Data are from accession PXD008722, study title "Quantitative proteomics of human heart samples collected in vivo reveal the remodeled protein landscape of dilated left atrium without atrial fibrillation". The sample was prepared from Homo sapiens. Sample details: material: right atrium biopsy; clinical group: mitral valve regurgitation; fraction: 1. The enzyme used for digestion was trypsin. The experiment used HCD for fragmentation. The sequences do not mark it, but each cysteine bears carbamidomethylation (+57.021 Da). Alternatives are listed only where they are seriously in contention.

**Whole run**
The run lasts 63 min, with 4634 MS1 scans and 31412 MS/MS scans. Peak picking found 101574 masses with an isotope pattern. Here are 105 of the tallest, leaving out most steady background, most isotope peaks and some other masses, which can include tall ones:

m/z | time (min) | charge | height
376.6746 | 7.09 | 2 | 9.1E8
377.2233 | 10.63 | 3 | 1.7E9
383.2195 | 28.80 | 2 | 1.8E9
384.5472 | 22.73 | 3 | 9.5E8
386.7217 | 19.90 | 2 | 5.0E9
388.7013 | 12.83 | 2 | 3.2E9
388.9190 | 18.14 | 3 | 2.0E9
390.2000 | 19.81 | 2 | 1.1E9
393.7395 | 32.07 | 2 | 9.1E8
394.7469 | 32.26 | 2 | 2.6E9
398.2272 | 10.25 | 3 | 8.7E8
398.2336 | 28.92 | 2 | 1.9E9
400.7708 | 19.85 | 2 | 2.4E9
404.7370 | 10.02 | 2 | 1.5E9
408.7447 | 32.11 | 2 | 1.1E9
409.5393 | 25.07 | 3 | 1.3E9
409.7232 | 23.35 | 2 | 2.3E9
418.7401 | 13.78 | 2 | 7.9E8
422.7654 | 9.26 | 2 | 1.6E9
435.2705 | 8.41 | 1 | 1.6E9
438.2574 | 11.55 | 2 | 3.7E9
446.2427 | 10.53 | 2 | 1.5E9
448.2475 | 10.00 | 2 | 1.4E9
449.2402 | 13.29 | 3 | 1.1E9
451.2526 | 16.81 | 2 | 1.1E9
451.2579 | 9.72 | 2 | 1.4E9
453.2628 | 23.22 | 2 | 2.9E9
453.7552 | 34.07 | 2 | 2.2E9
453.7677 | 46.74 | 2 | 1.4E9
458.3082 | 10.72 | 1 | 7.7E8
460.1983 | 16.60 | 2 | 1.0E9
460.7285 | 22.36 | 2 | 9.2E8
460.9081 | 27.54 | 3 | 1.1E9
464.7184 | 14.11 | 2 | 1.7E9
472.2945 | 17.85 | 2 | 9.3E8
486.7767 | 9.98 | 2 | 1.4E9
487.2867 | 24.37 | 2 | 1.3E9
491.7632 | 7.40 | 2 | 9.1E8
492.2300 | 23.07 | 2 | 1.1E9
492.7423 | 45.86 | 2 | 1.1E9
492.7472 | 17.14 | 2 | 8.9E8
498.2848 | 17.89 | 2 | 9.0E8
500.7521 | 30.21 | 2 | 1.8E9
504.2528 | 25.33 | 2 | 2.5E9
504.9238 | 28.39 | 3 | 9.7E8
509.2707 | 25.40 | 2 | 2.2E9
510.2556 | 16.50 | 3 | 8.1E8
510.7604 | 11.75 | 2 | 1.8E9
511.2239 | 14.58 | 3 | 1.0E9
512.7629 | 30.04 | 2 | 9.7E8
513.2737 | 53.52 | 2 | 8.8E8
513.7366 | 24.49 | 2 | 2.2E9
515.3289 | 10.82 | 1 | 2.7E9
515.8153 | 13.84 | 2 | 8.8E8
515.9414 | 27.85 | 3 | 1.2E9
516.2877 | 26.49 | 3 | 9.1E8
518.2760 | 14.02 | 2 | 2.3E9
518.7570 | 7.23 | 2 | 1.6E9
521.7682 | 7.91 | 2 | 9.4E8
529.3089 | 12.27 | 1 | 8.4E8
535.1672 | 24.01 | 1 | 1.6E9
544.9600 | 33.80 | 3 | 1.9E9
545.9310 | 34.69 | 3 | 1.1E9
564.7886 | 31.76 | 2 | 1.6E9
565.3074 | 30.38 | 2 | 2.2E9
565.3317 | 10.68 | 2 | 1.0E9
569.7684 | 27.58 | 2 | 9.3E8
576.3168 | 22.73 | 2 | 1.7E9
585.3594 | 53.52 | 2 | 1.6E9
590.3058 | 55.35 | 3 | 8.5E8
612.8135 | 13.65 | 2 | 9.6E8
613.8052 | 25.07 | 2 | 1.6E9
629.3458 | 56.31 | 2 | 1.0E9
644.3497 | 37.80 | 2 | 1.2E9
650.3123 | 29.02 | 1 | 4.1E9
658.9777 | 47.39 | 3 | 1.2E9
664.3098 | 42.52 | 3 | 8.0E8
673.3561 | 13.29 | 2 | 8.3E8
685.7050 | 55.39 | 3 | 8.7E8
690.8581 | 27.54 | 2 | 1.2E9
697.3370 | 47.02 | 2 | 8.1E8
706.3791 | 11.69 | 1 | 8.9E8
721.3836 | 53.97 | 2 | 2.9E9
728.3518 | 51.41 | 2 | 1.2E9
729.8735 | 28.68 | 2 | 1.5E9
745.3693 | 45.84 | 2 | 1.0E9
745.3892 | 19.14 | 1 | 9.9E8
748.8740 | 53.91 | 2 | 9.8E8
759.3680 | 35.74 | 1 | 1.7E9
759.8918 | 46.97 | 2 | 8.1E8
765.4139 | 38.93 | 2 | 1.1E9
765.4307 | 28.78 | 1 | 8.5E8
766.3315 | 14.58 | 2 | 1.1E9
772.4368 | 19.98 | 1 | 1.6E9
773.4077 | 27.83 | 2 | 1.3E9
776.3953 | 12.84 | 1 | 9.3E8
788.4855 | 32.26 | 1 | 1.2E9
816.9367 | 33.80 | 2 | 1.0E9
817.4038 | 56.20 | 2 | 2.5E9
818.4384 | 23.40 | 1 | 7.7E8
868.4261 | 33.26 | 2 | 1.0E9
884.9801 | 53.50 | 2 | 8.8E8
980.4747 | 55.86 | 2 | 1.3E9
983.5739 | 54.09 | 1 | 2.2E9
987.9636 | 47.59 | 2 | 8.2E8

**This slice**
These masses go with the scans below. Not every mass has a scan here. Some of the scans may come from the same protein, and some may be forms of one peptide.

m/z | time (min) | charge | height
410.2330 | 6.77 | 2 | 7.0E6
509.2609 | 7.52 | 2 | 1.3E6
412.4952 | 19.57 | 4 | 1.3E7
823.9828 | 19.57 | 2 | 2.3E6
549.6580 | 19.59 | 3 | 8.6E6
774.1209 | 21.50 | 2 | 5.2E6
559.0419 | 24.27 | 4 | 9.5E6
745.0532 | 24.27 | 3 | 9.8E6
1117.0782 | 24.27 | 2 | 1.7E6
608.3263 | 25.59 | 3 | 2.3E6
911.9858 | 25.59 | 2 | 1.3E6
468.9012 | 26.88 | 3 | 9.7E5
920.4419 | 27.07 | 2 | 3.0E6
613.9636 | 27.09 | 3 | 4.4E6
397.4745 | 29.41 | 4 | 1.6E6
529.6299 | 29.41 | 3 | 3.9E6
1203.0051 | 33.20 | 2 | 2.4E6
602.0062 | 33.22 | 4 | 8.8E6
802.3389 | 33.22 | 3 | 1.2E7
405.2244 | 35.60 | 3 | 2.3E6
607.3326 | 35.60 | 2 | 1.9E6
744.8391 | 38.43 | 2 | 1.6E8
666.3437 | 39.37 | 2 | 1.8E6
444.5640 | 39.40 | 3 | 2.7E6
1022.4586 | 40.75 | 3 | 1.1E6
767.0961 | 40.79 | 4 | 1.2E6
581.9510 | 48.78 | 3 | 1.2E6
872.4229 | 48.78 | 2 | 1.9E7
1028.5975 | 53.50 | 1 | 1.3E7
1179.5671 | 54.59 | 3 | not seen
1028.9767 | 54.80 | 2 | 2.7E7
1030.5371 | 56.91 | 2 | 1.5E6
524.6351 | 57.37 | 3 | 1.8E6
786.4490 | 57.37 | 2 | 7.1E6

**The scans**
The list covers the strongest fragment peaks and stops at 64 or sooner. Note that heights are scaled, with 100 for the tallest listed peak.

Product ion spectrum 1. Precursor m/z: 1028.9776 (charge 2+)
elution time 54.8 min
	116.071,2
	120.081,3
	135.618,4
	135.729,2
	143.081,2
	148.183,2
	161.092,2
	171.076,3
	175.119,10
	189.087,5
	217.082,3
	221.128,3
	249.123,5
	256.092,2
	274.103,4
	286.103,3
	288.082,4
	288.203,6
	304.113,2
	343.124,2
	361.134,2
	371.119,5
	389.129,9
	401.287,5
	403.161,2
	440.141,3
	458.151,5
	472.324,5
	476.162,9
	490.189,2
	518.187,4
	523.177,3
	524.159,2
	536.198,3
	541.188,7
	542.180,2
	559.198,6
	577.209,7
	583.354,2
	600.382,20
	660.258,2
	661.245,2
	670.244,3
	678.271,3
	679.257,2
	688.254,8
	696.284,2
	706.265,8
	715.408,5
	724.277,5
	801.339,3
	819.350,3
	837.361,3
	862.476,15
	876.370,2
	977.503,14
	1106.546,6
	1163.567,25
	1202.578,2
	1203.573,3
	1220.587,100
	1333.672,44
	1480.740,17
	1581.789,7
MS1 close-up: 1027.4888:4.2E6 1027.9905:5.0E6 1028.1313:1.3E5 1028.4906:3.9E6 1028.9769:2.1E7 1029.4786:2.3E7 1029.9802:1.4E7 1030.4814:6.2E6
Peptide: unidentified

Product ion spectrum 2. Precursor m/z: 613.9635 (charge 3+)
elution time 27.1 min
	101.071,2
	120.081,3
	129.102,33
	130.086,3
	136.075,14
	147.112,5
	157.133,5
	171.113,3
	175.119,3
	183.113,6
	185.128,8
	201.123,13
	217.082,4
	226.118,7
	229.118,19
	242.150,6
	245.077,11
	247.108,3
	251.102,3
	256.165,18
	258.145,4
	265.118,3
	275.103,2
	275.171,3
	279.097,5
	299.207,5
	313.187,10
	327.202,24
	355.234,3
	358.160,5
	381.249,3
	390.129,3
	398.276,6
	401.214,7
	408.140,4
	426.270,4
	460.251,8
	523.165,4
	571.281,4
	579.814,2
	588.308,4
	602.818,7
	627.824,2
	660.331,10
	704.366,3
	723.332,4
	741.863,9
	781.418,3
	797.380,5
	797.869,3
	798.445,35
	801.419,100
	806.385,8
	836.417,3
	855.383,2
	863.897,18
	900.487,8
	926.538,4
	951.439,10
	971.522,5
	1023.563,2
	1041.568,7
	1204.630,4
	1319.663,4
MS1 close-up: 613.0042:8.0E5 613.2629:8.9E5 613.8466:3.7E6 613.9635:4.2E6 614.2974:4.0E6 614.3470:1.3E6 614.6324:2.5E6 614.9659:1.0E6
Peptide: IDEYDYS(+27.99)KPIQGQQK (fairly confident, 90%)
Protein: Succinate dehydrogenase [ubiquinone] flavoprotein subunit, mitochondrial (SDHA, P31040)
Annotation: 147.112 y1 | 275.171 y2 | 460.251 y4 | 588.308 y5 | 798.445 y7 | 926.538 y8 | 1041.568 y9 | 1204.630 y10 | 602.818 y10^2+ | 1319.663 y11 | 660.331 y11^2+ | 741.863 y12^2+ | 806.385 y13^2+ | 863.897 y14^2+ | 229.118 b2 | 358.160 b3 | 129.102 y1-H2O | 130.086 y1-NH3 | 258.145 y2-NH3 | 571.281 y5-NH3 | 781.418 y7-NH3 | 1023.563 y9-H2O | 797.380 y13-H2O^2+ | 797.869 y13-NH3^2+ | 855.383 y14-NH3^2+ | 201.123 a2 | 390.129 int DEY-H2O | 408.140 int DEY | 523.165 int DEYD | 101.071 Q immonium | 136.075 Y immonium

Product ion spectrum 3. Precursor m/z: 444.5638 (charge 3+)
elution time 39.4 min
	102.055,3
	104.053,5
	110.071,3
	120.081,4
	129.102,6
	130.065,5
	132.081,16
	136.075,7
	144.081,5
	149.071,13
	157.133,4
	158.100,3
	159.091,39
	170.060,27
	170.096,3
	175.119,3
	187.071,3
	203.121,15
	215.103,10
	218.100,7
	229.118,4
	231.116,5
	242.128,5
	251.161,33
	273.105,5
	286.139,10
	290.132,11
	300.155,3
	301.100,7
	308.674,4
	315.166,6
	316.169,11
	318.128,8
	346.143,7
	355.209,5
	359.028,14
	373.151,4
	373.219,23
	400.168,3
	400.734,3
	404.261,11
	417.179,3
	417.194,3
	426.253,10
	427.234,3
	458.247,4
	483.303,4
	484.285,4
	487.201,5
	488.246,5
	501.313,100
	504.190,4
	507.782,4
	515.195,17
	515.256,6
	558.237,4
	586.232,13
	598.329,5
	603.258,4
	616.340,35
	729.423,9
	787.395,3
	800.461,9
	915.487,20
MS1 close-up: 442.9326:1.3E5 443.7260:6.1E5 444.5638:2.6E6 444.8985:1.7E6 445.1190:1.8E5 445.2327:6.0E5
Peptide: WMVDAIDPTRK (confident, 99%)
Protein: Outer mitochondrial transmembrane helix translocase (ATAD1, Q8NBU5)
Annotation: 404.261 y3 | 501.313 y4 | 251.161 y4^2+ | 616.340 y5 | 308.674 y5^2+ | 729.423 y6 | 800.461 y7 | 400.734 y7^2+ | 915.487 y8 | 458.247 y8^2+ | 507.782 y9^2+ | 318.128 b2 | 417.194 b3 | 603.258 b5 | 129.102 y1-H2O | 483.303 y4-H2O | 484.285 y4-NH3 | 598.329 y5-H2O | 290.132 a2 | 187.071 int DA | 203.121 int MV-CO | 215.103 int VD | 229.118 int ID | 231.116 int MV | 286.139 int VDA | 300.155 int DAI | 346.143 int MVD | 355.209 int PTR | 417.179 int MVDA | 104.053 M immonium | 159.091 W immonium

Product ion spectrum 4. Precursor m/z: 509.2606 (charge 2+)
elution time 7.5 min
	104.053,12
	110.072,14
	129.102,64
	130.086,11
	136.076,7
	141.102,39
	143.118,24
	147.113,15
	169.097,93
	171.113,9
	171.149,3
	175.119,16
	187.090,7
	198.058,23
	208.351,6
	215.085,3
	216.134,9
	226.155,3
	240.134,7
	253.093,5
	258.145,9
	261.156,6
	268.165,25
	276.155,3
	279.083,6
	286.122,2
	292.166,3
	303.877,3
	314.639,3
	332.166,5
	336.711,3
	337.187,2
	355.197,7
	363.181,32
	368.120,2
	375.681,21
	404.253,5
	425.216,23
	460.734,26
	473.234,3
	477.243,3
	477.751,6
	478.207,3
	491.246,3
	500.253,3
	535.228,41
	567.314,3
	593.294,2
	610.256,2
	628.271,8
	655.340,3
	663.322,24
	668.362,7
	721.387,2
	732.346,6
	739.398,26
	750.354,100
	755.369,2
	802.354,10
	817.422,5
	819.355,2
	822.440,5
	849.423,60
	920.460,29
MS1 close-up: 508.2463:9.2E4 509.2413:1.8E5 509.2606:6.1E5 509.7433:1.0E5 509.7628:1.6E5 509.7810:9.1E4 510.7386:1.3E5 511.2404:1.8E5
Peptide: PAVSKGDGMR (confident, 99%)
Protein: AP-2 complex subunit alpha-1 (AP2A1, O95782) (or a close relative)
Annotation: 175.119 y1 | 363.181 y3 | 478.207 y4 | 535.228 y5 | 663.322 y6 | 332.166 y6^2+ | 750.354 y7 | 375.681 y7^2+ | 849.423 y8 | 425.216 y8^2+ | 920.460 y9 | 460.734 y9^2+ | 169.097 b2 | 268.165 b3 | 355.197 b4 | 655.340 b7 | 732.346 y7-H2O | 337.187 b4-H2O | 141.102 a2 | 500.253 p-H2O^2+ | 143.118 int AV-CO | 171.113 int AV | 216.134 int SK | 240.134 int AVS-H2O | 258.145 int AVS | 104.053 M immonium
Further peaks fit a co-eluting peptide: M(+15.99)MATYKEK, charge 2, m/z 509.24; its peaks: 147.113 y1 | 276.155 y2 | 279.083 b2 | 404.253 y3 | 567.314 y4 | 668.362 y5 | 739.398 y6

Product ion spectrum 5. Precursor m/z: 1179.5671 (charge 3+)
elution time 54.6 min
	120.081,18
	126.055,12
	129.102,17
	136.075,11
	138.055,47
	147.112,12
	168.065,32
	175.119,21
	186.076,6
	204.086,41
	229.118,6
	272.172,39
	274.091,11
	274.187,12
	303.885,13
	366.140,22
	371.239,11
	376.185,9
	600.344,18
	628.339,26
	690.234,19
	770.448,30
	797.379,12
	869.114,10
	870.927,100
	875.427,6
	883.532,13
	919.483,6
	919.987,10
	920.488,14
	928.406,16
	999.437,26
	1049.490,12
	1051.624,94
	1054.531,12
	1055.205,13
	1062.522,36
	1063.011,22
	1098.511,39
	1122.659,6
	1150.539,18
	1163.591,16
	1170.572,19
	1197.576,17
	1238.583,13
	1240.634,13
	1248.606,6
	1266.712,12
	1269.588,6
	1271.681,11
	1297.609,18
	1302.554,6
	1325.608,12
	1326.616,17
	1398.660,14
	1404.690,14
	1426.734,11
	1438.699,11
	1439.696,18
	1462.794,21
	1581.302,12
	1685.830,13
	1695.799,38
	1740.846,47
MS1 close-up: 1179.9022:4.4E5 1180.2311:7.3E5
Peptide: AGPDVVEMEAVVSEPSAGAPGCCSGAPALGLTQVPR (fairly confident, 90%)
Protein: PGC-1 and ERR-induced regulator in muscle protein 1 (PERM1, Q5SV97)
Annotation: 175.119 y1 | 272.172 y2 | 371.239 y3 | 600.344 y5 | 770.448 y7 | 883.532 y8 | 1051.624 y10 | 1122.659 y11 | 1266.712 y13 | 1426.734 y14 | 1740.846 y17 | 870.927 y17^2+ | 1062.522 y22^2+ | 928.406 b9 | 999.437 b10 | 1098.511 b11 | 1197.576 b12 | 1695.799 y34-H2O^2+ | 229.118 int VE

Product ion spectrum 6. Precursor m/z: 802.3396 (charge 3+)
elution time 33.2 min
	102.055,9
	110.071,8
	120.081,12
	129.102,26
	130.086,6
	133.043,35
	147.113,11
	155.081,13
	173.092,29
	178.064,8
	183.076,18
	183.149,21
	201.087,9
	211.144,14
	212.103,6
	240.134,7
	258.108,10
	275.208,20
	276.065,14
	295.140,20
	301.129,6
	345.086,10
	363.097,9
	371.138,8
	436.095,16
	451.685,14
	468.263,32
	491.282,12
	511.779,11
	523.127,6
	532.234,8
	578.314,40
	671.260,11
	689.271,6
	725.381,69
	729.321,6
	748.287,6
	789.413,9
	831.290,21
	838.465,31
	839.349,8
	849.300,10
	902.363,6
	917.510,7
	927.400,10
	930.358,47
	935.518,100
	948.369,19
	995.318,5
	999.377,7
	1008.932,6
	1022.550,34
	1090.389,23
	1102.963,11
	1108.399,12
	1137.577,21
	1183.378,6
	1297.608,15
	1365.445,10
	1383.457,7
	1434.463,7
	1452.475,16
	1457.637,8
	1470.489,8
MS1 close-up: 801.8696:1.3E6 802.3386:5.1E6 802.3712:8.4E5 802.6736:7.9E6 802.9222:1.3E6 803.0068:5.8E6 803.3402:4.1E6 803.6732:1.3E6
Peptide: EAGMYHCVCCDSPLFSSEKK (confident, 99%)
Protein: Methionine-R-sulfoxide reductase B2, mitochondrial (MSRB2, Q9Y3D2)
Annotation: 147.113 y1 | 275.208 y2 | 491.282 y4 | 578.314 y5 | 725.381 y6 | 838.465 y7 | 935.518 y8 | 468.263 y8^2+ | 1022.550 y9 | 511.779 y9^2+ | 1137.577 y10 | 1297.608 y11 | 1457.637 y12 | 729.321 y12^2+ | 927.400 y15^2+ | 1008.932 y16^2+ | 1102.963 y18^2+ | 201.087 b2 | 258.108 b3 | 689.271 b6 | 849.300 b7 | 948.369 b8 | 1108.399 b9 | 1383.457 b11 | 1470.489 b12 | 129.102 y1-H2O | 130.086 y1-NH3 | 917.510 y8-H2O | 183.076 b2-H2O | 371.138 b4-H2O | 671.260 b6-H2O | 831.290 b7-H2O | 930.358 b8-H2O | 1090.389 b9-H2O | 1365.445 b11-H2O | 1452.475 b12-H2O | 102.055 a1 | 173.092 a2 | 183.149 int PL-CO | 211.144 int PL | 276.065 int CD | 301.129 int YH | 345.086 int CDS-H2O | 363.097 int CDS | 436.095 int CCD | 523.127 int CCDS | 110.071 H immonium | 120.081 F immonium | 133.043 C(cam) immonium

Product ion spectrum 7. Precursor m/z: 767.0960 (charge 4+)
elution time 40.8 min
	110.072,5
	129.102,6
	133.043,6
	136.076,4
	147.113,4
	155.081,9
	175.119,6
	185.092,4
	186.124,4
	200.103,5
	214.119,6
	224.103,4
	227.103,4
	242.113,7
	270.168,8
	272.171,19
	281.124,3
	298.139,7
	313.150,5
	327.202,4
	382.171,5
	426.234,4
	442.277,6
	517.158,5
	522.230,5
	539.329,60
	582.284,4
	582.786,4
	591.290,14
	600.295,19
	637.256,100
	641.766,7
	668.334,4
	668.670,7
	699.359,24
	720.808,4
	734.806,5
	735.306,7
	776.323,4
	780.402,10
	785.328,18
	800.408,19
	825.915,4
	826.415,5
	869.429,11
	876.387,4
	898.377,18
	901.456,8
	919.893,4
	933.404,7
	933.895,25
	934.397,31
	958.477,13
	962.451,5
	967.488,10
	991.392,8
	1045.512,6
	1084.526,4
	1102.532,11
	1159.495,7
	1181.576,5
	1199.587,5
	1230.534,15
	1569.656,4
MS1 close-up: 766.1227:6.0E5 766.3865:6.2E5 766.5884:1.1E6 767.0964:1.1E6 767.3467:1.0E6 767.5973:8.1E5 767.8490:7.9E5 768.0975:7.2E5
Peptide: DRSYDPPCPGHWTPEAPGSGTTCPGLPR (confident, 99%)
Protein: Nucleolar protein 3 (NOL3, O60936)
Annotation: 175.119 y1 | 272.171 y2 | 442.277 y4 | 539.329 y5 | 270.168 y5^2+ | 699.359 y6 | 800.408 y7 | 901.456 y8 | 958.477 y9 | 1045.512 y10 | 1102.532 y11 | 1199.587 y12 | 600.295 y12^2+ | 522.230 b4 | 637.256 b5 | 991.392 b8 | 641.766 b11^2+ | 734.806 b12^2+ | 1569.656 b13 | 785.328 b13^2+ | 898.377 b15^2+ | 933.895 b16^2+ | 1084.526 y11-H2O | 1181.576 y12-H2O | 591.290 y12-H2O^2+ | 776.323 b13-H2O^2+ | 155.081 int PG | 224.103 int PGS-H2O | 227.103 int PE | 242.113 int PGS | 298.139 int PEA | 313.150 int APGS | 735.306 int PCPGHW | 110.072 H immonium | 133.043 C(cam) immonium | 136.076 Y immonium | 934.397 b16^2+ M+1

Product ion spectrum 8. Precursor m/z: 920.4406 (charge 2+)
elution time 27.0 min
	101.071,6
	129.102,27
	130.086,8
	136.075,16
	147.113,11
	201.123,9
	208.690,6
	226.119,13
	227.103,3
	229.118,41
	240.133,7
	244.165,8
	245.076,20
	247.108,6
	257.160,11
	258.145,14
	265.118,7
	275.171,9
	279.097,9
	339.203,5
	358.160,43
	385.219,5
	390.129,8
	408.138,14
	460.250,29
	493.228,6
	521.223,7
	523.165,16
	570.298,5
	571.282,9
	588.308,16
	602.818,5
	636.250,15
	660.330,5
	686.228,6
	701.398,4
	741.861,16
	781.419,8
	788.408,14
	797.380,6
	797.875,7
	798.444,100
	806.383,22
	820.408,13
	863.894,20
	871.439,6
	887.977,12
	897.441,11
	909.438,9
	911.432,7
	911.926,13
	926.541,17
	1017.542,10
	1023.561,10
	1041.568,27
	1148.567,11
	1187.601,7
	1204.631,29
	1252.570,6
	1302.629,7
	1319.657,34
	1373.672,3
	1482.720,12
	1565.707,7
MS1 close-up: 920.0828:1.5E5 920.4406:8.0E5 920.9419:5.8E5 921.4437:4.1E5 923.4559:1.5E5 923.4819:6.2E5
Same neutral mass as scan 2, in a different charge state and at about the same time. The peaks in common include that scan's y9, y10, y10^2+, y11, y11^2+, y12^2+, y13^2+ and y14^2+.
Peptide: IDEYDYS(+27.99)KPIQGQQK (fairly confident, 90%)
Protein: Succinate dehydrogenase [ubiquinone] flavoprotein subunit, mitochondrial (SDHA, P31040)
Annotation: 147.113 y1 | 275.171 y2 | 460.250 y4 | 588.308 y5 | 701.398 y6 | 798.444 y7 | 926.541 y8 | 1041.568 y9 | 1204.631 y10 | 602.818 y10^2+ | 1319.657 y11 | 660.330 y11^2+ | 1482.720 y12 | 741.861 y12^2+ | 806.383 y13^2+ | 863.894 y14^2+ | 229.118 b2 | 358.160 b3 | 521.223 b4 | 636.250 b5 | 1252.570 b10 | 1565.707 b13 | 129.102 y1-H2O | 130.086 y1-NH3 | 257.160 y2-H2O | 258.145 y2-NH3 | 385.219 y3-H2O | 571.282 y5-NH3 | 781.419 y7-NH3 | 1023.561 y9-H2O | 1187.601 y10-NH3 | 1302.629 y11-NH3 | 797.380 y13-H2O^2+ | 797.875 y13-NH3^2+ | 201.123 a2 | 493.228 a4 | 911.432 p-H2O^2+ | 911.926 p-NH3^2+ | 245.076 int DE | 279.097 int YD | 339.203 int PIQ | 390.129 int DEY-H2O | 408.138 int DEY | 523.165 int DEYD | 101.071 Q immonium | 136.075 Y immonium

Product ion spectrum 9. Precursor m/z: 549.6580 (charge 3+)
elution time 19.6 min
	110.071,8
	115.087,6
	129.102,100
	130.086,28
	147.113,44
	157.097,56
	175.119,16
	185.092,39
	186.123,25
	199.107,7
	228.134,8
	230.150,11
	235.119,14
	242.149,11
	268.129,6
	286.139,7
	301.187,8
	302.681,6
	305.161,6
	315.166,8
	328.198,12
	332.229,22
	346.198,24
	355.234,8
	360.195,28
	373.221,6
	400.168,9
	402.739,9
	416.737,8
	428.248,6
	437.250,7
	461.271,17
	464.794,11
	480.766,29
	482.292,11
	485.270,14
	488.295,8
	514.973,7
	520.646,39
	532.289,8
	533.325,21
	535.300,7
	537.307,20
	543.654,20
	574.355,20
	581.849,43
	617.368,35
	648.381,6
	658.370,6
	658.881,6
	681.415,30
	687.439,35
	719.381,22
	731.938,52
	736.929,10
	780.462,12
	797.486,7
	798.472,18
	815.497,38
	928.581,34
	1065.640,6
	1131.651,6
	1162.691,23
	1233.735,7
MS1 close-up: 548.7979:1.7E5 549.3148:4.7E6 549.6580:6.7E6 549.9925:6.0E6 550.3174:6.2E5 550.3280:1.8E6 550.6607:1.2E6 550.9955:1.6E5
Peptide: SPTKAPHLQLIEGKK (confident, 99%)
Protein: Band 4.1-like protein 2 (EPB41L2, O43491)
Annotation: 147.113 y1 | 332.229 y3 | 461.271 y4 | 574.355 y5 | 687.439 y6 | 815.497 y7 | 928.581 y8 | 464.794 y8^2+ | 1065.640 y9 | 533.325 y9^2+ | 1162.691 y10 | 581.849 y10^2+ | 1233.735 y11 | 617.368 y11^2+ | 681.415 y12^2+ | 731.938 y13^2+ | 488.295 y13^3+ | 780.462 y14^2+ | 520.646 y14^3+ | 185.092 b2 | 286.139 b3 | 485.270 b5 | 719.381 b7 | 360.195 b7^2+ | 416.737 b8^2+ | 480.766 b9^2+ | 537.307 b10^2+ | 658.370 b12^2+ | 129.102 y1-H2O | 130.086 y1-NH3 | 797.486 y7-H2O | 798.472 y7-NH3 | 268.129 b3-H2O | 199.107 b4-NH3^2+ | 157.097 a2 | 543.654 p-H2O^3+ | 186.123 int GK | 230.150 int TK | 235.119 int PH | 242.149 int LQ | 301.187 int TKA | 315.166 int EGK | 355.234 int LQL | 428.248 int IEGK | 110.071 H immonium

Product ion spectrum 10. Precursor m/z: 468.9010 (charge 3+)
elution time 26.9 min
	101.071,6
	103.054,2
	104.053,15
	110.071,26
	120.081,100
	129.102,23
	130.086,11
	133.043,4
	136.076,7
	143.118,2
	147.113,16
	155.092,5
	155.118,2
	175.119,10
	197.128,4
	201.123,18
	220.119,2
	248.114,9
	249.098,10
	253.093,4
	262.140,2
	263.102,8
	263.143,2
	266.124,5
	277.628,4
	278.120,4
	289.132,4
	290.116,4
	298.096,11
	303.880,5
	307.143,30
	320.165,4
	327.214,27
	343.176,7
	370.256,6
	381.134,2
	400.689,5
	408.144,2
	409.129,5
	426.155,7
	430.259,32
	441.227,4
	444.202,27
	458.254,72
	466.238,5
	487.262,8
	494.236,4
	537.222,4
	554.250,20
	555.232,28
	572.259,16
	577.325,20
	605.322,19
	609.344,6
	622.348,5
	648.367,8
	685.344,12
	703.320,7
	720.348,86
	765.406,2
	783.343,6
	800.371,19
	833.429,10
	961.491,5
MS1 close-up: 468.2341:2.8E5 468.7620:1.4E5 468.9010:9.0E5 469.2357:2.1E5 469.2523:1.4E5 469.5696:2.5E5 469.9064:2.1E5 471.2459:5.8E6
Peptide: RLGMFN(+0.98)IQHCK (confident, 99%)
Protein: Alpha-1-antitrypsin (SERPINA1, P01009)
Annotation: 147.113 y1 | 307.143 y2 | 444.202 y3 | 572.259 y4 | 685.344 y5 | 343.176 y5^2+ | 800.371 y6 | 400.689 y6^2+ | 327.214 b3 | 458.254 b4 | 605.322 b5 | 720.348 b6 | 833.429 b7 | 961.491 b8 | 129.102 y1-H2O | 130.086 y1-NH3 | 289.132 y2-H2O | 290.116 y2-NH3 | 554.250 y4-H2O | 555.232 y4-NH3 | 278.120 y4-NH3^2+ | 783.343 y6-NH3 | 441.227 b4-NH3 | 703.320 b6-NH3 | 430.259 a4 | 577.325 a5 | 263.102 int FN(+0.98) | 266.124 int QH | 298.096 int HC | 426.155 int QHC | 494.236 int N(+0.98)IQH | 101.071 Q immonium | 104.053 M immonium | 110.071 H immonium | 120.081 F immonium | 133.043 C(cam) immonium

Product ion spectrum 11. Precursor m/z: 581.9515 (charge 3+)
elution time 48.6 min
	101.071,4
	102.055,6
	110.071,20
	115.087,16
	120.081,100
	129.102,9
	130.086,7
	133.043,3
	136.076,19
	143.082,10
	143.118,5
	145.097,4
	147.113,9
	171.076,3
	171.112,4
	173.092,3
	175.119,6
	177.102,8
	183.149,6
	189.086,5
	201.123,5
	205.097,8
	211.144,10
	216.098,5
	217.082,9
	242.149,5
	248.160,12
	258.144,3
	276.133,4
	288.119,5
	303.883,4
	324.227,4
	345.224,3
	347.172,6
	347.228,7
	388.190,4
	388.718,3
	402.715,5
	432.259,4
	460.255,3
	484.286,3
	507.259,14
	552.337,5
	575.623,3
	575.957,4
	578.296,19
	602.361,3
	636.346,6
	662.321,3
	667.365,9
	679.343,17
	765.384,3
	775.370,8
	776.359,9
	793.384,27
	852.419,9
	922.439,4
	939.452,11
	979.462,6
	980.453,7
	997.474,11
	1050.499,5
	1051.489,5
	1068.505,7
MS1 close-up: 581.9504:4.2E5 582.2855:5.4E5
Peptide: AAFGLSEAGFNTACVTK (confident, 99%)
Protein: Succinate dehydrogenase [ubiquinone] flavoprotein subunit, mitochondrial (SDHA, P31040)
Annotation: 147.113 y1 | 248.160 y2 | 347.228 y3 | 507.259 y4 | 578.296 y5 | 679.343 y6 | 793.384 y7 | 997.474 y9 | 1068.505 y10 | 143.082 b2 | 347.172 b4 | 460.255 b5 | 129.102 y1-H2O | 130.086 y1-NH3 | 662.321 y6-NH3 | 775.370 y7-H2O | 776.359 y7-NH3 | 388.190 y7-H2O^2+ | 922.439 y8-H2O | 979.462 y9-H2O | 980.453 y9-NH3 | 1050.499 y10-H2O | 1051.489 y10-NH3 | 115.087 a2 | 432.259 a5 | 143.118 int GL-CO | 145.097 int TA-CO | 171.112 int GL | 173.092 int TA | 177.102 int FG-CO | 189.086 int SE-CO | 201.123 int LS | 205.097 int FG | 216.098 int NT | 217.082 int SE | 258.144 int GLS | 276.133 int AFG | 288.119 int SEA | 102.055 E immonium | 120.081 F immonium | 133.043 C(cam) immonium

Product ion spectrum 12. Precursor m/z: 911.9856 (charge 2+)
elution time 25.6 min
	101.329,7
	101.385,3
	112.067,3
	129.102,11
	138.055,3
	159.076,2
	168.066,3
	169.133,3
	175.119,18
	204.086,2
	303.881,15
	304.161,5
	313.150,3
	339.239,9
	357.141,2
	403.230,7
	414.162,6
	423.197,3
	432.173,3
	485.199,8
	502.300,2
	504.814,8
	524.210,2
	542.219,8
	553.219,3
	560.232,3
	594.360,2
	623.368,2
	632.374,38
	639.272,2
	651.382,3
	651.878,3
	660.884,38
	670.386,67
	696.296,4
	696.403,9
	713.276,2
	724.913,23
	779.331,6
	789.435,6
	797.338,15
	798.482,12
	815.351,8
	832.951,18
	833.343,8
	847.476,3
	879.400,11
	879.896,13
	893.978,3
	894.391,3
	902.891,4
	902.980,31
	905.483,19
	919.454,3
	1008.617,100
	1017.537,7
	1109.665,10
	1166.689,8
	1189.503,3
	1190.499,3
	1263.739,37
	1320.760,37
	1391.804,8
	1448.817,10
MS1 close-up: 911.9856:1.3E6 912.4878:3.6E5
Peptide: SASEGAGPGTPLKPAVVER (confident, 99%)
Protein: PGC-1 and ERR-induced regulator in muscle protein 1 (PERM1, Q5SV97)
Annotation: 175.119 y1 | 304.161 y2 | 403.230 y3 | 502.300 y4 | 670.386 y6 | 798.482 y7 | 1008.617 y9 | 504.814 y9^2+ | 1109.665 y10 | 1166.689 y11 | 1263.739 y12 | 632.374 y12^2+ | 1320.760 y13 | 660.884 y13^2+ | 1391.804 y14 | 696.403 y14^2+ | 1448.817 y15 | 724.913 y15^2+ | 789.435 y16^2+ | 832.951 y17^2+ | 159.076 b2 | 432.173 b5 | 560.232 b7 | 815.351 b10 | 623.368 y12-H2O^2+ | 651.878 y13-H2O^2+ | 357.141 b4-H2O | 414.162 b5-H2O | 485.199 b6-H2O | 542.219 b7-H2O | 639.272 b8-H2O | 696.296 b9-H2O | 797.338 b10-H2O | 894.391 b11-H2O | 902.980 p-H2O^2+ | 313.150 int GPGT | 339.239 int PLK | 594.360 int PGTPLK

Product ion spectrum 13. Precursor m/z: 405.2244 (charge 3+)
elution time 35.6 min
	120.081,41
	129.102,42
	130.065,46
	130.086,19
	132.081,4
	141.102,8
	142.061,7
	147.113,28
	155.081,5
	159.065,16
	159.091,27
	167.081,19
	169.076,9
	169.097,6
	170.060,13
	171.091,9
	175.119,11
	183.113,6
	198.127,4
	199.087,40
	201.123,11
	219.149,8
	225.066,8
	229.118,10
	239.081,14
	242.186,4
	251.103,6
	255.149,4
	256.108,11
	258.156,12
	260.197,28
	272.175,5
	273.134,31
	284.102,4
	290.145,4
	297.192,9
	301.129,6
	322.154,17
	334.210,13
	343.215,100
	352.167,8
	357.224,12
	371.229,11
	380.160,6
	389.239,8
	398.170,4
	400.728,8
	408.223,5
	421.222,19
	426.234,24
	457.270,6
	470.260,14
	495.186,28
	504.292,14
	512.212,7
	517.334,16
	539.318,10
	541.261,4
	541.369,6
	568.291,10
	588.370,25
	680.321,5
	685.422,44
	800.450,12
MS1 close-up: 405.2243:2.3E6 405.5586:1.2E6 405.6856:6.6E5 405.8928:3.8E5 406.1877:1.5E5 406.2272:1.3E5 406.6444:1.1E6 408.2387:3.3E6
Peptide: NWLDPAKEIK (confident, 99%)
Protein: Band 4.1-like protein 2 (EPB41L2, O43491) (or a close relative)
Annotation: 147.113 y1 | 260.197 y2 | 389.239 y3 | 517.334 y4 | 588.370 y5 | 685.422 y6 | 343.215 y6^2+ | 800.450 y7 | 400.728 y7^2+ | 457.270 y8^2+ | 301.129 b2 | 129.102 y1-H2O | 130.086 y1-NH3 | 242.186 y2-H2O | 371.229 y3-H2O | 334.210 y6-H2O^2+ | 284.102 b2-NH3 | 512.212 b4-NH3 | 273.134 a2 | 141.102 int PA-CO | 169.097 int PA | 201.123 int LD-CO | 229.118 int LD | 297.192 int PAK | 426.234 int PAKE | 539.318 int PAKEI | 159.091 W immonium

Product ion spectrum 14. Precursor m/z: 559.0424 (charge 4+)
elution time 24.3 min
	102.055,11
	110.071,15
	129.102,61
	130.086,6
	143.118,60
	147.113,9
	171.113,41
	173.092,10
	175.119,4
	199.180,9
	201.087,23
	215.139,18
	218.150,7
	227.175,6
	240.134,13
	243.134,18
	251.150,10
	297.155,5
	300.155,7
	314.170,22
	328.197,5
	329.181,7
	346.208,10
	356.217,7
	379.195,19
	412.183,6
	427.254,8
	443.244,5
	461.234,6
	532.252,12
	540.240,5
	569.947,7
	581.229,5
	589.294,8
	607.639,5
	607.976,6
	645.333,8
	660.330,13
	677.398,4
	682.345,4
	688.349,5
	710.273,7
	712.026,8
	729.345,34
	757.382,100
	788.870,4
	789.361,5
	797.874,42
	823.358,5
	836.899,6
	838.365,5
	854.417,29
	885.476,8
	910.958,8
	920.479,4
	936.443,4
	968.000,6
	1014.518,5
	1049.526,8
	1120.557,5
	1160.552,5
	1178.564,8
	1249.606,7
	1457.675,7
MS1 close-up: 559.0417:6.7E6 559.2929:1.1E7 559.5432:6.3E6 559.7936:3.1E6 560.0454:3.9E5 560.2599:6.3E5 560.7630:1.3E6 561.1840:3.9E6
Peptide: VAELILHGQEEEKPAQDQAK (confident, 99%)
Protein: Protein NOXP20 (FAM114A1, Q8IWE2)
Annotation: 147.113 y1 | 218.150 y2 | 346.208 y3 | 461.234 y4 | 589.294 y5 | 660.330 y6 | 757.382 y7 | 379.195 y7^2+ | 885.476 y8 | 443.244 y8^2+ | 1014.518 y9 | 1457.675 y13 | 729.345 y13^2+ | 797.874 y14^2+ | 532.252 y14^3+ | 854.417 y15^2+ | 569.947 y15^3+ | 910.958 y16^2+ | 607.639 y16^3+ | 645.333 y17^3+ | 688.349 y18^3+ | 712.026 y19^3+ | 171.113 b2 | 300.155 b3 | 129.102 y1-H2O | 130.086 y1-NH3 | 328.197 y3-H2O | 329.181 y3-NH3 | 788.870 y14-H2O^2+ | 789.361 y14-NH3^2+ | 143.118 a2 | 173.092 int AE-CO | 199.180 int LI-CO | 201.087 int AE | 215.139 int EL-CO | 227.175 int LI | 243.134 int EL | 251.150 int LH | 297.155 int PAQ | 314.170 int AEL | 356.217 int ELI | 412.183 int PAQD | 427.254 int AELI | 540.240 int PAQDQ | 102.055 E immonium | 110.071 H immonium | 607.976 y16^3+ M+1

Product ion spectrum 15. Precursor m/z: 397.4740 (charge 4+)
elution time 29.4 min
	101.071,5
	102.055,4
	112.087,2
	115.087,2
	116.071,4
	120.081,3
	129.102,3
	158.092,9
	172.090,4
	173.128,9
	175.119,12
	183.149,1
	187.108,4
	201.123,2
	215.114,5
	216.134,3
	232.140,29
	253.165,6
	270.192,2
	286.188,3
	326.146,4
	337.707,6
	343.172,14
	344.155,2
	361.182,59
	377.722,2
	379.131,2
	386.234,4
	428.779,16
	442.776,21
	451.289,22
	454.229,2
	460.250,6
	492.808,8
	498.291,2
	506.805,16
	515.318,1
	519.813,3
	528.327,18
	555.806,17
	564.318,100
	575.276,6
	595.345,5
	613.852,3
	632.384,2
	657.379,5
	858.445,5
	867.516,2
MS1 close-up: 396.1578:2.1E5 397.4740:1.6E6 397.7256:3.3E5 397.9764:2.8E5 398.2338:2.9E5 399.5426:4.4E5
Peptide: LRFTRPLQDVEGR (confident, 99%)
Protein: Obscurin-like protein 1 (OBSL1, O75147)
Annotation: 175.119 y1 | 232.140 y2 | 361.182 y3 | 460.250 y4 | 575.276 y5 | 270.192 b2 | 337.707 b5^2+ | 386.234 b6^2+ | 442.776 b7^2+ | 506.805 b8^2+ | 564.318 b9^2+ | 613.852 b10^2+ | 158.092 y1-NH3 | 215.114 y2-NH3 | 343.172 y3-H2O | 344.155 y3-NH3 | 172.090 y3-H2O^2+ | 253.165 b2-NH3 | 657.379 b5-NH3 | 377.722 b6-NH3^2+ | 867.516 b7-NH3 | 498.291 b8-NH3^2+ | 555.806 b9-NH3^2+ | 454.229 int PLQD | 101.071 Q immonium | 102.055 E immonium | 112.087 R-NH3 immonium | 120.081 F immonium

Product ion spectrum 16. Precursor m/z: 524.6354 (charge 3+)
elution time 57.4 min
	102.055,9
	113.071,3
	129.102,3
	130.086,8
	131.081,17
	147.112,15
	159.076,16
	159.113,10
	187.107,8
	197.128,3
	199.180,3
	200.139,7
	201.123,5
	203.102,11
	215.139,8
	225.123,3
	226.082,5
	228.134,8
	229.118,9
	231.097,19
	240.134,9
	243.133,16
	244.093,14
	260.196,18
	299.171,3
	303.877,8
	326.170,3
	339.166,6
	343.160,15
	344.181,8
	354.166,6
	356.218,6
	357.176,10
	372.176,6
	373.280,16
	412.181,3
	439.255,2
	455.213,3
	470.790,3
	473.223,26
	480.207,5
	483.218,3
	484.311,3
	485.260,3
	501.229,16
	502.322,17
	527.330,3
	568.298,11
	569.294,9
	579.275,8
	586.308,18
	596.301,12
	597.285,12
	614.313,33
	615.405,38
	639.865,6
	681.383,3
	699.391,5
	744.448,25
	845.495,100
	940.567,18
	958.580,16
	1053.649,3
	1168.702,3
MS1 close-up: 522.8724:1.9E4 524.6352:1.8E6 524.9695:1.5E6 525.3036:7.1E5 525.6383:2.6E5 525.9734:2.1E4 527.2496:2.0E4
Peptide: ASVENLLTEIEILK (confident, 99%)
Protein: Serine/threonine-protein kinase ULK3 (ULK3, Q6PHR2)
Annotation: 147.112 y1 | 260.196 y2 | 373.280 y3 | 502.322 y4 | 615.405 y5 | 744.448 y6 | 845.495 y7 | 958.580 y8 | 159.076 b2 | 501.229 b5 | 614.313 b6 | 129.102 y1-H2O | 130.086 y1-NH3 | 484.311 y4-H2O | 940.567 y8-H2O | 470.790 y8-H2O^2+ | 1053.649 y9-H2O | 527.330 y9-H2O^2+ | 240.134 b3-H2O | 483.218 b5-H2O | 596.301 b6-H2O | 597.285 b6-NH3 | 131.081 a2 | 159.113 int SV-CO | 187.107 int SV | 197.128 int LT-H2O | 200.139 int NL-CO | 201.123 int VE-CO | 203.102 int TE-CO | 215.139 int LT | 225.123 int EI-H2O | 226.082 int EN-H2O | 228.134 int NL | 229.118 int VE | 231.097 int TE | 243.133 int EI | 244.093 int EN | 326.170 int LTE-H2O | 339.166 int ENL-H2O | 343.160 int VEN | 344.181 int LTE | 354.166 int EIE-H2O | 356.218 int IEI | 357.176 int ENL | 372.176 int EIE | 473.223 int TEIE | 485.260 int EIEI | 102.055 E immonium

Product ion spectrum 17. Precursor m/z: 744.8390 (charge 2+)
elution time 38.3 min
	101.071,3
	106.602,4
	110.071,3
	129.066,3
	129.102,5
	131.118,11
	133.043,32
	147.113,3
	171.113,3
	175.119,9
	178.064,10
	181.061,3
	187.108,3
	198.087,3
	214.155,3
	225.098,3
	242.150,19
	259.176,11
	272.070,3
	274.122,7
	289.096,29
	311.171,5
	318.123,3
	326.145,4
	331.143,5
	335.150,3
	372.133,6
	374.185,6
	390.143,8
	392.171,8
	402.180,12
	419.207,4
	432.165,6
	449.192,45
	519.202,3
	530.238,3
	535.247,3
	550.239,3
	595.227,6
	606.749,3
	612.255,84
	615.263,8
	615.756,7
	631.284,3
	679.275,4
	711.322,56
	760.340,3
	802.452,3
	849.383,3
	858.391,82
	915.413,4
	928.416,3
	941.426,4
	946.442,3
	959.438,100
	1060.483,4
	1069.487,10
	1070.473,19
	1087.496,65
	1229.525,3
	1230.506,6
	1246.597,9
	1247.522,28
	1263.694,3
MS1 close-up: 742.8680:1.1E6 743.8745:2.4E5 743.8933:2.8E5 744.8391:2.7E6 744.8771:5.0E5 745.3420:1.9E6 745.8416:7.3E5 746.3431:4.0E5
Peptide: unidentified
A peptide near this m/z would explain some peaks: TAIHTAAM(+15.99)DMLGGPGIESQCR, charge 3, m/z 744.68; its peaks: 175.119 y1 | 335.150 y2 | 550.239 y4 | 849.383 y7 | 928.416 b9 | 946.442 y8 | 1060.483 y10

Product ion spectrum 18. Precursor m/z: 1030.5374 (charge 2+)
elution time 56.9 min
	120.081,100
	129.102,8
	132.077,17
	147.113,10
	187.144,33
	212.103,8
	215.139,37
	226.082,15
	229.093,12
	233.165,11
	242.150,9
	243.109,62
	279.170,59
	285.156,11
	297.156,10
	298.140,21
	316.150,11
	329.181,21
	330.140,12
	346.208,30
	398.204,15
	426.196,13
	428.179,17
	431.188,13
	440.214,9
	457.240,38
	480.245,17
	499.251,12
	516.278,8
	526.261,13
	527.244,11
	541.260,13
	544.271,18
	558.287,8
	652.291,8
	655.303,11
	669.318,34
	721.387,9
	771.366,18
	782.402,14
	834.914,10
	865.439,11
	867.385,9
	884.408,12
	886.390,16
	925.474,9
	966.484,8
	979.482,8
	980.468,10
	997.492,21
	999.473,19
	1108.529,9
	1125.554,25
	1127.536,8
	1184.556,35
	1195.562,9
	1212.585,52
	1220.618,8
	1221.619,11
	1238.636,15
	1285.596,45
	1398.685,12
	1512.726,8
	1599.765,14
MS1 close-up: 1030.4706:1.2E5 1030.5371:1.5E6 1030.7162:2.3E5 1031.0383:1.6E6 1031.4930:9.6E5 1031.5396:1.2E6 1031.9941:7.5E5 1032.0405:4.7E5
Peptide: TLNQPDSQLQLTTGNGLFL (confident, 99%)
Protein: Alpha-1-antitrypsin (SERPINA1, P01009)
Annotation: 279.170 y2 | 721.387 y7 | 215.139 b2 | 329.181 b3 | 457.240 b4 | 669.318 b6 | 884.408 b8 | 997.492 b9 | 1125.554 b10 | 1238.636 b11 | 440.214 b4-NH3 | 652.291 b6-NH3 | 867.385 b8-NH3 | 979.482 b9-H2O | 980.468 b9-NH3 | 1108.529 b10-NH3 | 1220.618 b11-H2O | 1221.619 b11-NH3 | 187.144 a2 | 229.093 int GNG | 242.150 int QL | 243.109 int NQ | 285.156 int NGL | 330.140 int TGNG | 428.179 int QPDS | 541.260 int PDSQL | 120.081 F immonium

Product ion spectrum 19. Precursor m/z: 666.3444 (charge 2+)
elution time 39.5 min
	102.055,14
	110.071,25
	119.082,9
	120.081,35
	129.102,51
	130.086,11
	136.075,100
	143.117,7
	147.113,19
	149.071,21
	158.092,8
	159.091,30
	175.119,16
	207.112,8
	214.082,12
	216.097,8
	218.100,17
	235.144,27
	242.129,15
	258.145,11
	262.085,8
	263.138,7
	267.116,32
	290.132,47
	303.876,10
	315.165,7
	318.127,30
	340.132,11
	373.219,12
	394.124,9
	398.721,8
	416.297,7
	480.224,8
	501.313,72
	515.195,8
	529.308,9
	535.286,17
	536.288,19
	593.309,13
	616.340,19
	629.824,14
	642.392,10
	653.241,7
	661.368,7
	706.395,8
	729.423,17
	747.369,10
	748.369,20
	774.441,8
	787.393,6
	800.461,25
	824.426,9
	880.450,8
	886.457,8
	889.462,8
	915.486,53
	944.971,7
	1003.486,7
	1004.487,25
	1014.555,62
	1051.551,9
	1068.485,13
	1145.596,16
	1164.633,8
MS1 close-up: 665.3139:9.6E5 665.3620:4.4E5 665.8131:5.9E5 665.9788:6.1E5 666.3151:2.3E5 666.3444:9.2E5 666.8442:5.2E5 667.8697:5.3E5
Same neutral mass as scan 3, in a different charge state and at about the same time. Shared peaks include scan 3's b2, y4, y5, y6, y7 and y8.
Peptide: WMVDAIDPTRK (confident, 99%)
Protein: Outer mitochondrial transmembrane helix translocase (ATAD1, Q8NBU5)
Annotation: 147.113 y1 | 501.313 y4 | 616.340 y5 | 729.423 y6 | 800.461 y7 | 915.486 y8 | 1014.555 y9 | 1145.596 y10 | 318.127 b2 | 129.102 y1-H2O | 130.086 y1-NH3 | 290.132 a2 | 159.091 W immonium

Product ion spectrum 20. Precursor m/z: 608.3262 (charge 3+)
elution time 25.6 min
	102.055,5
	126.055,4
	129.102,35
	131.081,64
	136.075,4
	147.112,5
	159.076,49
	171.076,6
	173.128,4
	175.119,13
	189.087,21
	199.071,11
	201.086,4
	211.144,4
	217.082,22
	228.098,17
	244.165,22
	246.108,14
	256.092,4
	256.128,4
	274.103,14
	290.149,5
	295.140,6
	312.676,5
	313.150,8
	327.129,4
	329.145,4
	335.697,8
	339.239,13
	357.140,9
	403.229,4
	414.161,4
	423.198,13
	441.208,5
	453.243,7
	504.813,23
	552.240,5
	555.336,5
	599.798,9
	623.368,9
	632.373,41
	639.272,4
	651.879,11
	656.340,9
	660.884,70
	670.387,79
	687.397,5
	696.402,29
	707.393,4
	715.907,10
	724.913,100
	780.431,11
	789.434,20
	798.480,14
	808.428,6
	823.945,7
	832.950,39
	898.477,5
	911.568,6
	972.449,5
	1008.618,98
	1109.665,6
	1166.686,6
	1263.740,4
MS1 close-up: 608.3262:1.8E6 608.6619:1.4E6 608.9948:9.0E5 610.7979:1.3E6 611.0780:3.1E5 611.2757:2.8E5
Same neutral mass as scan 12, at another charge and at about the same time. The peaks in common include that scan's y11, y12, y12^2+, y13^2+, y14^2+, y15^2+, y16^2+ and y17^2+.
Peptide: SASEGAGPGTPLKPAVVER (confident, 99%)
Protein: PGC-1 and ERR-induced regulator in muscle protein 1 (PERM1, Q5SV97)
Annotation: 175.119 y1 | 403.229 y3 | 670.387 y6 | 335.697 y6^2+ | 798.480 y7 | 911.568 y8 | 1008.618 y9 | 504.813 y9^2+ | 1109.665 y10 | 555.336 y10^2+ | 1166.686 y11 | 1263.740 y12 | 632.373 y12^2+ | 660.884 y13^2+ | 696.402 y14^2+ | 724.913 y15^2+ | 789.434 y16^2+ | 832.950 y17^2+ | 159.076 b2 | 246.108 b3 | 623.368 y12-H2O^2+ | 651.879 y13-H2O^2+ | 687.397 y14-H2O^2+ | 715.907 y15-H2O^2+ | 780.431 y16-H2O^2+ | 823.945 y17-H2O^2+ | 228.098 b3-H2O | 357.140 b4-H2O | 414.161 b5-H2O | 639.272 b8-H2O | 131.081 a2 | 189.087 int SE-CO | 199.071 int SE-H2O | 211.144 int PL | 217.082 int SE | 256.092 int SEG-H2O | 256.128 int PGT | 274.103 int SEG | 313.150 int GPGT | 339.239 int PLK | 102.055 E immonium

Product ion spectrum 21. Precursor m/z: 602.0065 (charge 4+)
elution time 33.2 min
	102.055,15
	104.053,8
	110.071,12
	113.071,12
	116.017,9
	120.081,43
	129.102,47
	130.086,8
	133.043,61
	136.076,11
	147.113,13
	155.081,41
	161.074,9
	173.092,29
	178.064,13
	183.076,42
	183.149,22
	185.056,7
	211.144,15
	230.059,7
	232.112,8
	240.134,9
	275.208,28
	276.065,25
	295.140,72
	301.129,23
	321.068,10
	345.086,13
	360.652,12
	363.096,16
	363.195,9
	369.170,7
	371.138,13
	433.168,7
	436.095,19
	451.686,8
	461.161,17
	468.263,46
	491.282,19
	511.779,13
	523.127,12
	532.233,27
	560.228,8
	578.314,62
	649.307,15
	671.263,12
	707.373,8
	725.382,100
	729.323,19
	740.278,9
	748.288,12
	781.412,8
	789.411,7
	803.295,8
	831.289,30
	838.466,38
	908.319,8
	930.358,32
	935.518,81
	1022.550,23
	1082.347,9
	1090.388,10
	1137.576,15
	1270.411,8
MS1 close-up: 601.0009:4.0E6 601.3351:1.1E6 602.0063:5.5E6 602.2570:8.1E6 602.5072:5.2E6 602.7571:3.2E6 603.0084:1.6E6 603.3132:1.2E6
Same neutral mass as scan 6, in a different charge state and at about the same time. Recurring here: that scan's y6, y7, y8, y8^2+, y9, y9^2+, y10 and y12^2+.
Peptide: EAGMYHCVCCDSPLFSSEKK (confident, 99%)
Protein: Methionine-R-sulfoxide reductase B2, mitochondrial (MSRB2, Q9Y3D2)
Annotation: 147.113 y1 | 275.208 y2 | 491.282 y4 | 578.314 y5 | 725.382 y6 | 363.195 y6^2+ | 838.466 y7 | 935.518 y8 | 468.263 y8^2+ | 1022.550 y9 | 511.779 y9^2+ | 1137.576 y10 | 649.307 y11^2+ | 729.323 y12^2+ | 129.102 y1-H2O | 130.086 y1-NH3 | 707.373 y6-H2O | 183.076 b2-H2O | 371.138 b4-H2O | 671.263 b6-H2O | 831.289 b7-H2O | 930.358 b8-H2O | 1090.388 b9-H2O | 102.055 a1 | 173.092 a2 | 183.149 int PL-CO | 211.144 int PL | 276.065 int CD | 301.129 int YH | 321.068 int CC | 345.086 int CDS-H2O | 363.096 int CDS | 436.095 int CCD | 461.161 int YHC | 523.127 int CCDS | 560.228 int YHCV | 104.053 M immonium | 110.071 H immonium | 120.081 F immonium | 133.043 C(cam) immonium | 136.076 Y immonium

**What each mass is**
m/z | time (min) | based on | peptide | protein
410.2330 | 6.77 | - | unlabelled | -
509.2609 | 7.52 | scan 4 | PAVSKGDGMR | AP2A1 (or a close relative)
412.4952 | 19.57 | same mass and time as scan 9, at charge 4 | SPTKAPHLQLIEGKK | EPB41L2
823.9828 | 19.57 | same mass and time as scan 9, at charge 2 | SPTKAPHLQLIEGKK | EPB41L2
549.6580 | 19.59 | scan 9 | SPTKAPHLQLIEGKK | EPB41L2
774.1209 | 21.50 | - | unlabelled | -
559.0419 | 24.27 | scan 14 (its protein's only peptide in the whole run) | VAELILHGQEEEKPAQDQAK | FAM114A1 (rests on one peptide)
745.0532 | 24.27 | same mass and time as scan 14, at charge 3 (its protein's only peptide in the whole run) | VAELILHGQEEEKPAQDQAK | FAM114A1 (rests on one peptide)
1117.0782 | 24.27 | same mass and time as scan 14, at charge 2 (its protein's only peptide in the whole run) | VAELILHGQEEEKPAQDQAK | FAM114A1 (rests on one peptide)
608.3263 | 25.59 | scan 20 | SASEGAGPGTPLKPAVVER | PERM1
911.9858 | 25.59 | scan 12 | SASEGAGPGTPLKPAVVER | PERM1
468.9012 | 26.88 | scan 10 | RLGMFN(+0.98)IQHCK | SERPINA1
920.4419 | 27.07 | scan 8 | IDEYDYS(+27.99)KPIQGQQK | SDHA
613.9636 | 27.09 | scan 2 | IDEYDYS(+27.99)KPIQGQQK | SDHA
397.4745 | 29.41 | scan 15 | LRFTRPLQDVEGR | OBSL1
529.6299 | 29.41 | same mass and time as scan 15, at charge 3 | LRFTRPLQDVEGR | OBSL1
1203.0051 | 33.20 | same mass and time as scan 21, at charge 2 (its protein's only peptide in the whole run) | EAGMYHCVCCDSPLFSSEKK | MSRB2 (rests on one peptide)
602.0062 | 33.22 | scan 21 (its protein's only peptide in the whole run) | EAGMYHCVCCDSPLFSSEKK | MSRB2 (rests on one peptide)
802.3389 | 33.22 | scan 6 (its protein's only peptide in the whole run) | EAGMYHCVCCDSPLFSSEKK | MSRB2 (rests on one peptide)
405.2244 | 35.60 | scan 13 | NWLDPAKEIK | EPB41L2 (or a close relative)
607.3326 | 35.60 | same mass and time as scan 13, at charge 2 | NWLDPAKEIK | EPB41L2 (or a close relative)
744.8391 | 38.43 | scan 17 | unlabelled | -
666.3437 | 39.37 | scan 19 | WMVDAIDPTRK | ATAD1
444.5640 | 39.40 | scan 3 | WMVDAIDPTRK | ATAD1
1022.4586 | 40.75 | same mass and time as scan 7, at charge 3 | DRSYDPPCPGHWTPEAPGSGTTCPGLPR | NOL3
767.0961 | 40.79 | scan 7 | DRSYDPPCPGHWTPEAPGSGTTCPGLPR | NOL3
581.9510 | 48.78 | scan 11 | AAFGLSEAGFNTACVTK | SDHA
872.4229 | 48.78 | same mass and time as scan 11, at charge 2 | AAFGLSEAGFNTACVTK | SDHA
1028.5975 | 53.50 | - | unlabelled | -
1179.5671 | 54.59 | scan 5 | AGPDVVEMEAVVSEPSAGAPGCCSGAPALGLTQVPR | PERM1
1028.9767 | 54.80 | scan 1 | unlabelled | -
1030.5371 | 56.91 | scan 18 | TLNQPDSQLQLTTGNGLFL | SERPINA1
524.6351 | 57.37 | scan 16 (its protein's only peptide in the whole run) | ASVENLLTEIEILK | ULK3 (rests on one peptide)
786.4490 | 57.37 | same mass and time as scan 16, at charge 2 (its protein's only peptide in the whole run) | ASVENLLTEIEILK | ULK3 (rests on one peptide)

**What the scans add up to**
- Scans 2, 8 and 11: 2 peptides of Succinate dehydrogenase [ubiquinone] flavoprotein subunit, mitochondrial (SDHA, P31040). These scans cover residues 76-92 and 601-615 of its 664 residues.
- Scans 5, 12 and 20: 2 peptides of PGC-1 and ERR-induced regulator in muscle protein 1 (PERM1, Q5SV97). These scans cover residues 465-500 and 690-708 of its 790 residues.
- Scans 9 and 13: 2 peptides of Band 4.1-like protein 2 (EPB41L2, O43491). These scans cover residues 271-280 and 598-612 of its 1005 residues. 1 of the peptides could also come from a close relative.
- Scans 10 and 18: 2 peptides of Alpha-1-antitrypsin (SERPINA1, P01009). These scans cover residues 126-144 and 247-257 of its 418 residues.